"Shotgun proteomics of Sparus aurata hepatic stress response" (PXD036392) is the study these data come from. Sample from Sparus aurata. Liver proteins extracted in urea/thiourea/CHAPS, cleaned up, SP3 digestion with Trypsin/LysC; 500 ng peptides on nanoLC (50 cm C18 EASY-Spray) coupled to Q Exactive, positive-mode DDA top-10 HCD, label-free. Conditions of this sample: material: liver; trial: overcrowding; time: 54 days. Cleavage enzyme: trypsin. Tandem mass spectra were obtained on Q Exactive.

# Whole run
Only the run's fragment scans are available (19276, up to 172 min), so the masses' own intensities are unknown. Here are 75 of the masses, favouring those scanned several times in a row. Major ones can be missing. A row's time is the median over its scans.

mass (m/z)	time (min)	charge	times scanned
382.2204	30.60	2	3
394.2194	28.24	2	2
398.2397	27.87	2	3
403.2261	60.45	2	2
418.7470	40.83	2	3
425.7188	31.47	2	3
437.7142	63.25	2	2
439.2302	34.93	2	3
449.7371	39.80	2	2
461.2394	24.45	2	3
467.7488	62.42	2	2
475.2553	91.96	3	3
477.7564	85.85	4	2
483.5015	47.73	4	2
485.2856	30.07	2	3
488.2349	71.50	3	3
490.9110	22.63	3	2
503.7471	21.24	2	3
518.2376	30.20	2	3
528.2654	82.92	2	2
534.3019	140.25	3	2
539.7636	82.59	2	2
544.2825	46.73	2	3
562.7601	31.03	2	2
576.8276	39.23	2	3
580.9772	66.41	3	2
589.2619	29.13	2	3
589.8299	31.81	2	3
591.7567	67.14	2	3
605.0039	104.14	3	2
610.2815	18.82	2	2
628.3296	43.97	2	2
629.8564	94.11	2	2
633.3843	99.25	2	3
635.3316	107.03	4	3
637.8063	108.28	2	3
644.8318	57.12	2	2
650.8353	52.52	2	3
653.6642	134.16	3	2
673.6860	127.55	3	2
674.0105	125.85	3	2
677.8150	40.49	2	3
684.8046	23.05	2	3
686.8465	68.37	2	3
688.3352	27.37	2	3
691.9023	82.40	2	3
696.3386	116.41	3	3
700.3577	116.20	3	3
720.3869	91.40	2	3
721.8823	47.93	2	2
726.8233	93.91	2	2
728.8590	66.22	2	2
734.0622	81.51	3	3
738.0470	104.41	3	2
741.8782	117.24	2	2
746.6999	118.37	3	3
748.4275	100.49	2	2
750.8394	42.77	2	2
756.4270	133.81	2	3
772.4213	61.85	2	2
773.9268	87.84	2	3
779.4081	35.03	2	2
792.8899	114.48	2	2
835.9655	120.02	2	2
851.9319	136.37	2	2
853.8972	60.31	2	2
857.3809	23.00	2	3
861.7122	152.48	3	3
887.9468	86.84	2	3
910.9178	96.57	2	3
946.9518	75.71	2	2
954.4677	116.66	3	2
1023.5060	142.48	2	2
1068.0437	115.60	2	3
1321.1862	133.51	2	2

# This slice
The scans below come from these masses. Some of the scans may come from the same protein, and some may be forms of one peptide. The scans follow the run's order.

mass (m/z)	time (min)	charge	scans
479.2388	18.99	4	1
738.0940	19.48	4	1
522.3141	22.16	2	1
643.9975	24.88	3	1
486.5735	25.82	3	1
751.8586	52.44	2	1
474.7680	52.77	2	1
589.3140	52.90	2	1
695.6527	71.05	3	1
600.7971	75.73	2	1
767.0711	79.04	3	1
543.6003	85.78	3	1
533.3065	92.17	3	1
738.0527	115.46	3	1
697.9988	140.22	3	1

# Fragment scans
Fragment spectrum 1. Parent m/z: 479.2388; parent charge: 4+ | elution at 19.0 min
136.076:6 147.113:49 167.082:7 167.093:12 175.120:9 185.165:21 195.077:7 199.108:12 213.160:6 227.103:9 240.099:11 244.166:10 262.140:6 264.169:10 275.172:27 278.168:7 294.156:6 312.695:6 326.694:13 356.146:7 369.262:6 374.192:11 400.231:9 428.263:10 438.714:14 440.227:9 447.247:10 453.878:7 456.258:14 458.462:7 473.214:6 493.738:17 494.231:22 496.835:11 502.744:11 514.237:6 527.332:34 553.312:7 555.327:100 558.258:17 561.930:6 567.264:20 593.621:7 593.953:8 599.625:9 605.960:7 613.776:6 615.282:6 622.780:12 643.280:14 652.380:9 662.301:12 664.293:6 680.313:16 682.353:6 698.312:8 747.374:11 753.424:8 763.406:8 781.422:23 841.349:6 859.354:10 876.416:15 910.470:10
Explained peaks: y1 +K 147.113, y3 +GA 275.172, y8 747.374, y8++ 374.192, y9 +E 876.416, y9++ 438.714, y10++ +Q 502.744, y11++ +E 567.264, y13++ +PE 680.313, y13+++ 453.878, b2 +VI 213.160, b3 +R 369.262, b5 +GE 555.327, b5++ 278.168, b6 +P 652.380, b6++ 326.694, b7 +E 781.422, b8 +E 910.470, y10-H2O++ 493.738, y10-NH3++ 494.231, y11-H2O++ 558.258, y12-H2O++ 622.780, b7-H2O 763.406, a2 185.165, a5 527.332, a7 753.424, EP-CO internal 199.108, EP internal 227.103, EPE internal 356.146, RGEP internal 440.227, IRGE internal 456.258
Peptide matches:
1. VIRGEPEEQEGSRGDGAK - 99%
From: La ribonucleoprotein 1, translational regulator (LARP1, A0A671Y6Q2)

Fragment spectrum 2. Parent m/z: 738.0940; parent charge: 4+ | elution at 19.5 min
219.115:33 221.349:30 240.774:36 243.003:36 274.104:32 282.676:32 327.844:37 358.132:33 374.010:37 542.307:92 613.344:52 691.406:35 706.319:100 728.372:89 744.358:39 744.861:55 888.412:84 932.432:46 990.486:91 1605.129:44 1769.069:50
Explained peaks: y9 990.486, y15++ 744.358, y19++ 888.412, b5 542.307, b6 +A 613.344, b7 +D 728.372, GTD internal 274.104, y15++ isotope 744.861
Peptide matches:
1. RQTGVADQGSSSGGSSPGQGGTPGTDERTSK - 60%
From: La ribonucleoprotein 1, translational regulator (LARP1, A0A671Y6Q2), if the peptide is right

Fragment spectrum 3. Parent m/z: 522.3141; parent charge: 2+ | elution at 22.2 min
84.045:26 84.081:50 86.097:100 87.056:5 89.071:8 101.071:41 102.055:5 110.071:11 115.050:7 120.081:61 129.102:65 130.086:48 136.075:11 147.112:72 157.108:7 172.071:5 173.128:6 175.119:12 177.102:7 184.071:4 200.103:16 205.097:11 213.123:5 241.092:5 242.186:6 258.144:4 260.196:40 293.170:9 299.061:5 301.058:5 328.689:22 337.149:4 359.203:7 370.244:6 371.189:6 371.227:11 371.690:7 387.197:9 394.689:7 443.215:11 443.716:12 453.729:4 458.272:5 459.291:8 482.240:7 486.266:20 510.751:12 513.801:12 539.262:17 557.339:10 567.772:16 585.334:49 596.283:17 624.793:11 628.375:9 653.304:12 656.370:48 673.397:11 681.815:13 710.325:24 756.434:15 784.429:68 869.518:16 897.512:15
Explained peaks: y1 +K 147.112, y2 +L 260.196, y4 +AQ 459.291, b3 +RTE 387.197, b4 +V 486.266, b5 +V 585.334, b5++ 293.170, b6 +A 656.370, b6++ 328.689, b7 +Q 784.429, b8 +L 897.512, y1-H2O 129.102, y1-NH3 130.086, y2-H2O 242.186, y3-H2O 370.244, y3-NH3 371.227, a3 359.203, a4 458.272, a5 557.339, a6 628.375, a7 756.434, a8 869.518, precursor-NH3++ 513.801, AQ internal 200.103, Imm-E-H2O 84.045, Imm-K-NH3 84.081, Imm-L/I 86.097, Imm-Q 101.071, Imm-E 102.055
Peptide matches:
1. RTEVVAQLK - 99%
From: Eukaryotic translation initiation factor 3 subunit E (eif3ea, A0A671WFM6)

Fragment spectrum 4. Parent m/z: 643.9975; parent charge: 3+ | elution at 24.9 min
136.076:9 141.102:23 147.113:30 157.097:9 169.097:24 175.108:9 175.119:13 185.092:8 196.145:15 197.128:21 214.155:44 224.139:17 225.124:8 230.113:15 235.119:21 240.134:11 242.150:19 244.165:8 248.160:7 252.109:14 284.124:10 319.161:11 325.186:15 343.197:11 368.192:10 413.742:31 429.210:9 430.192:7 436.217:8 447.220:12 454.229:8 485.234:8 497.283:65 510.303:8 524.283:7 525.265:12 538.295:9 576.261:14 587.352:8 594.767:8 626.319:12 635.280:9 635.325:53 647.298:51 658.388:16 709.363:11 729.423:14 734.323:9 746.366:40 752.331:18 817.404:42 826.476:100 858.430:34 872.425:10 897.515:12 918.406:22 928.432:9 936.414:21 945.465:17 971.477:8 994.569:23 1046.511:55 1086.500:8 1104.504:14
Explained peaks: y1 +K 147.113, y6 587.352, y7 +A 658.388, y8 +A 729.423, y9 +P 826.476, y9++ 413.742, y10 +A 897.515, y11 +P 994.569, b2 +PH 235.119, b8 752.331, b10 +PS 936.414, b12 +PA 1104.504, b8-H2O 734.323, b10-H2O 918.406, b12-H2O 1086.500, APA internal 240.134, GLA internal 242.150, PAAQ internal 368.192, PAAQGL internal 538.295
Peptide matches:
1. PHSQASSGPSPAPAAQGLAAK - 90%
From: La ribonucleoprotein 1, translational regulator (LARP1, A0A671Y6Q2)

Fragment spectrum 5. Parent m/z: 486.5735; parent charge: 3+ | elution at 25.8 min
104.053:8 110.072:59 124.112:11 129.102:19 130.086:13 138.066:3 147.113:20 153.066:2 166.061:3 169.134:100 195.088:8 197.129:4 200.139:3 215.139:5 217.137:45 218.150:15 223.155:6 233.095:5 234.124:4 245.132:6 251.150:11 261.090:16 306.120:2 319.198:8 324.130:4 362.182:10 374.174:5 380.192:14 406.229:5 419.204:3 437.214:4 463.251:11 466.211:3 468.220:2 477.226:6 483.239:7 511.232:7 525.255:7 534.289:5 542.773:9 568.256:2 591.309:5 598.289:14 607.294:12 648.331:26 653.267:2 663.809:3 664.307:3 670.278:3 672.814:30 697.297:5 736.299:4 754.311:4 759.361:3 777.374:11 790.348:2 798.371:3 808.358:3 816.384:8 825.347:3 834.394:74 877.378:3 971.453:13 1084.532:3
Explained peaks: y1 +K 147.113, y2 +A 218.150, y3 +T 319.198, y4 +S 406.229, y5 +G 463.251, y6 +A 534.289, y7 +G 591.309, y8 +G 648.331, y9 +E 777.374, y10 +G 834.394, y11 +H 971.453, y12 +L 1084.532, y12++ 542.773, y12+++ 362.182, y13++ +E 607.294, y14++ +M 672.814, b2 +LM 245.132, b3 +E 374.174, y1-H2O 129.102, y1-NH3 130.086, y2-H2O 200.139, y9-H2O 759.361, y10-H2O 816.384, y11-H2O++ 477.226, y13-H2O++ 598.289, y14-H2O++ 663.809, y14-NH3++ 664.307, a2 217.137, HG internal 195.088, LH-CO internal 223.155, ME-CO internal 233.095, LH internal 251.150, ME internal 261.090, HGE-H2O internal 306.120, HGE internal 324.130, ELH internal 380.192, ELHG internal 437.214, MELH internal 511.232, Imm-M 104.053, Imm-H 110.072
Peptide matches:
1. LMELHGEGGAGSTAK - 99%
From: Small ribosomal subunit protein eS1 (RPS3A, A0A671TUS6)

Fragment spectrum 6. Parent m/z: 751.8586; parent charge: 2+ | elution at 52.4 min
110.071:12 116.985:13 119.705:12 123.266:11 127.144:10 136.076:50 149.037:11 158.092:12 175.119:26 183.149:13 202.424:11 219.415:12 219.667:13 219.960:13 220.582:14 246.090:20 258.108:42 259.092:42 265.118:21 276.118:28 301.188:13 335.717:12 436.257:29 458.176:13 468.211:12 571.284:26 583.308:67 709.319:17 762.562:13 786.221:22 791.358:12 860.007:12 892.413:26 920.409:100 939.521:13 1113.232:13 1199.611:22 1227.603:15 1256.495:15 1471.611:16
Explained peaks: y2 +QE 276.118, y5 +PPI 583.308, b5 571.284, b7 +GY 791.358, b8 +E 920.409, b11 +PPI 1227.603, y2-H2O 258.108, y2-NH3 259.092, a8 892.413, a11 1199.611, PPIQ internal 436.257, Imm-Y 136.076
Peptide matches:
1. VERADGYEPPIQE - 80%
From: Small ribosomal subunit protein eS1 (RPS3A, A0A671TUS6), if the peptide is right

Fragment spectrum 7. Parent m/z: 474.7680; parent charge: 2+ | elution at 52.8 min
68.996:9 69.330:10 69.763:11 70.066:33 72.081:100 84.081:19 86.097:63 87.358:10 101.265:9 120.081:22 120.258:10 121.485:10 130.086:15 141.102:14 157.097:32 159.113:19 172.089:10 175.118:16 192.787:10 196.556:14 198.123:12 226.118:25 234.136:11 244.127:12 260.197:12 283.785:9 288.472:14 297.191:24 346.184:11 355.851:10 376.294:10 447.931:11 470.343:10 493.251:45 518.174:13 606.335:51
Explained peaks: y1 +R 175.118, y3 +GN 346.184, y4 +F 493.251, y5 +I 606.335, b2 +VG 157.097, b3 +S 244.127, b3-H2O 226.118, Imm-V 72.081, Imm-L/I 86.097, Imm-F 120.081
Peptide matches:
1. VGSVIFGNR - 99%
From: Pyridoxal phosphate homeostasis protein (PLPBP, A0A671TTM1)

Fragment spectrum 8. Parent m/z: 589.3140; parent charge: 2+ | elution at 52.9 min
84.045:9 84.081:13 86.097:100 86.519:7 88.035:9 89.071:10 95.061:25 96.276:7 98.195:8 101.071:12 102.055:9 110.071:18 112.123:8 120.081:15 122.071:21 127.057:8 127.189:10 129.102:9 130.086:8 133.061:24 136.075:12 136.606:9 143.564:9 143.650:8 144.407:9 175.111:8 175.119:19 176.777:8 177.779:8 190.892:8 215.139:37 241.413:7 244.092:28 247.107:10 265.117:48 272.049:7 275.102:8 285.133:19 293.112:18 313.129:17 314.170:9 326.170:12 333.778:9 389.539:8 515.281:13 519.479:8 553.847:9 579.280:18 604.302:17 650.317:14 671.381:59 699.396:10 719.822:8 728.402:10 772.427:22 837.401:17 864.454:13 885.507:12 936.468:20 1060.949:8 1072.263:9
Explained peaks: y1 +R 175.119, y6 671.381, y7 +T 772.427, y8 +I 885.507, b2 +EY 293.112, b5 +ITP 604.302, b2-H2O 275.102, a1 102.055, a2 265.117, Imm-E-H2O 84.045, Imm-L/I 86.097, Imm-Q 101.071, Imm-Y 136.075
Peptide matches:
1. EYITPAQISR - 99%
From: E3 UFM1-protein ligase 1 (UFL1, A0A671U920)

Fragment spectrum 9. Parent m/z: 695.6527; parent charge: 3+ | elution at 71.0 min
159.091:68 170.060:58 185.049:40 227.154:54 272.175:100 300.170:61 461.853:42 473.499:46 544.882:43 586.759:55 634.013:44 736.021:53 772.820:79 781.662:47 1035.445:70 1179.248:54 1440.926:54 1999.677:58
Explained peaks: y10 1035.445, y11++ +H 586.759, y15++ 772.820, b2 +WL 300.170, a2 272.175, Imm-W 159.091
Peptide matches:
1. WLQLGAEDHGMAEEQTGGR - 60%
From: Exopolyphosphatase PRUNE1-like (LOC115577664, A0A671URM8), if the peptide is right

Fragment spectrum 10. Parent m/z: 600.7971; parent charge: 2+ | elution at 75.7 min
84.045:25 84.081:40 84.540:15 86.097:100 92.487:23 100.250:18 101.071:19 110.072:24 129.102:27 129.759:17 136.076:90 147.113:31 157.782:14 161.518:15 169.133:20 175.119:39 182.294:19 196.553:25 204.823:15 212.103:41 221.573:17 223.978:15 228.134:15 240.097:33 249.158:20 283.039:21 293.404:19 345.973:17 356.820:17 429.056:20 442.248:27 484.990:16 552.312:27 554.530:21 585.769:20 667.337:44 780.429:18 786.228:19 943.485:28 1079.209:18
Explained peaks: y1 +R 175.119, y4 +TLY 552.312, y5 +D 667.337, y6 +L 780.429, y7 +Y 943.485, b2-H2O 240.097, a1 101.071, Imm-E-H2O 84.045, Imm-L/I 86.097, Imm-Y 136.076
Peptide matches:
1. QEYLDTLYR - 90%
From: Eukaryotic translation initiation factor 3 subunit E (eif3ea, A0A671WFM6)

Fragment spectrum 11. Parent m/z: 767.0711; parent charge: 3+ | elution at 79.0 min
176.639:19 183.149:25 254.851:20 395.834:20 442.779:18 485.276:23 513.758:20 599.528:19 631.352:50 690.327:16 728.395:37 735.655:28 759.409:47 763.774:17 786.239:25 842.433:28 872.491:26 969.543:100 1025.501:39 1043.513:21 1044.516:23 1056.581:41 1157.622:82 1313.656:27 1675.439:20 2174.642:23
Explained peaks: y5 631.352, y6 +Q 759.409, y7 +L 872.491, y8 +P 969.543, y8++ 485.276, y9 +S 1056.581, y10 +T 1157.622, b6 728.395, b7 +N 842.433, b9 +NS 1043.513, b9-H2O 1025.501, b9 isotope 1044.516
Peptide matches:
1. LRETIDNNSVTSPLQSLQQR - 90%
From: Eukaryotic translation initiation factor 3 subunit E (eif3ea, A0A671WFM6)

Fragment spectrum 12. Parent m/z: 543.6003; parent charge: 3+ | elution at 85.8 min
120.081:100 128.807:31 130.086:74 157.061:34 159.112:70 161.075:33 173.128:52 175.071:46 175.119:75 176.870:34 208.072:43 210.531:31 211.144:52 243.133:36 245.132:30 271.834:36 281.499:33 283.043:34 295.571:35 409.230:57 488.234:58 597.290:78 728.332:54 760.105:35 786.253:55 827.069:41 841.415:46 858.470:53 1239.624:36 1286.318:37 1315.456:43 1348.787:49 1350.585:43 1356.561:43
Explained peaks: y1 +R 175.119, y3 +PH 409.230, y5 +GM 597.290, y6 +M 728.332, y7 +I 841.415, b2 +SS 175.071, b2-H2O 157.061
Peptide matches:
1. SSAAGIDSVIMGMPHR - 90%
From: 2-oxoglutarate dehydrogenase complex component E1 (OGDHL, A0A671Y055)

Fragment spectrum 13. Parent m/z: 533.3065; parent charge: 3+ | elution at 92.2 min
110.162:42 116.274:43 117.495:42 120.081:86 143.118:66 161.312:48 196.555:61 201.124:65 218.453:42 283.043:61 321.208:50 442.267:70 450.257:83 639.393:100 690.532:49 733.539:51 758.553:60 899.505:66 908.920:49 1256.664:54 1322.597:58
Explained peaks: y5 639.393, y7 +PY 899.505, y7++ 450.257, a2 143.118, QIVT internal 442.267
Peptide matches:
1. GIQIVTSPYTIHLR - 60%
From: Complement C3-like (LOC115576905, A0A671YCL8), if the peptide is right

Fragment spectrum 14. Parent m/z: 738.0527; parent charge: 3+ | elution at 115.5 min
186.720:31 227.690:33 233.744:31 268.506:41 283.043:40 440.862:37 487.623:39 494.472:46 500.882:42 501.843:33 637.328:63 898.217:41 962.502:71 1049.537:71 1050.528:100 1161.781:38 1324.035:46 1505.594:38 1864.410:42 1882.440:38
Explained peaks: y9 962.502, y10 +S 1049.537, b6 637.328, b10 1050.528
Peptide matches:
1. EHVSALVENAISGQSMGTLIR - 60%
From: Complement C3-like (LOC115576905, A0A671YCL8), if the peptide is right

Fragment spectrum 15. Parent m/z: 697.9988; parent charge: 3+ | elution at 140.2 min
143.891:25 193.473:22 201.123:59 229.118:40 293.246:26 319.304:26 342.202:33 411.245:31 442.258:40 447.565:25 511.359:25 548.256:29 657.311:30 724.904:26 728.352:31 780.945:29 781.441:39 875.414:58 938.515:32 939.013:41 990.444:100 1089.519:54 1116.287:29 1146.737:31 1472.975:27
Explained peaks: y3 +VHR 411.245, y5 +MD 657.311, y6 +A 728.352, y7 +F 875.414, y8 +D 990.444, y9 +V 1089.519, b2 +LD 229.118, b3 +L 342.202, a2 201.123
Peptide matches:
1. LDLLSDTNMVDFAMDVHR - 90%
From: Eukaryotic translation initiation factor 3 subunit E (eif3ea, A0A671WFM6)

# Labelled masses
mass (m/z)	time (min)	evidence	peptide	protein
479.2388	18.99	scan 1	VIRGEPEEQEGSRGDGAK	LARP1
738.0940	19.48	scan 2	RQTGVADQGSSSGGSSPGQGGTPGTDERTSK (uncertain)	LARP1, if the peptide is right
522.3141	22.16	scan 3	RTEVVAQLK	eif3ea
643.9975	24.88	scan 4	PHSQASSGPSPAPAAQGLAAK	LARP1
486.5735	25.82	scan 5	LMELHGEGGAGSTAK	RPS3A
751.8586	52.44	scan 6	VERADGYEPPIQE (uncertain)	RPS3A, if the peptide is right
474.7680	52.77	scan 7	VGSVIFGNR	PLPBP
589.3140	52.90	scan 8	EYITPAQISR	UFL1
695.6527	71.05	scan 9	WLQLGAEDHGMAEEQTGGR (uncertain)	Exopolyphosphatase PRUNE1-like (A0A671URM8), if the peptide is right
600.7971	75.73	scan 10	QEYLDTLYR	eif3ea
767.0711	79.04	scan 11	LRETIDNNSVTSPLQSLQQR	eif3ea
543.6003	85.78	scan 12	SSAAGIDSVIMGMPHR	OGDHL
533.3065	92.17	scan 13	GIQIVTSPYTIHLR (uncertain)	Complement C3-like (A0A671YCL8), if the peptide is right
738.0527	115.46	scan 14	EHVSALVENAISGQSMGTLIR (uncertain)	Complement C3-like (A0A671YCL8), if the peptide is right
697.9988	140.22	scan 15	LDLLSDTNMVDFAMDVHR	eif3ea

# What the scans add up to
- Scans 1 and 4: 2 peptides of La ribonucleoprotein 1, translational regulator (LARP1, A0A671Y6Q2). These scans cover residues 23-40 and 1064-1084 of its 1107 residues. Scan 2 may belong here too.
- Scans 3, 10, 11 and 15: 4 peptides of Eukaryotic translation initiation factor 3 subunit E (eif3ea, A0A671WFM6). These scans cover residues 42-59, 75-83, 126-134 and 193-212 of its 445 residues.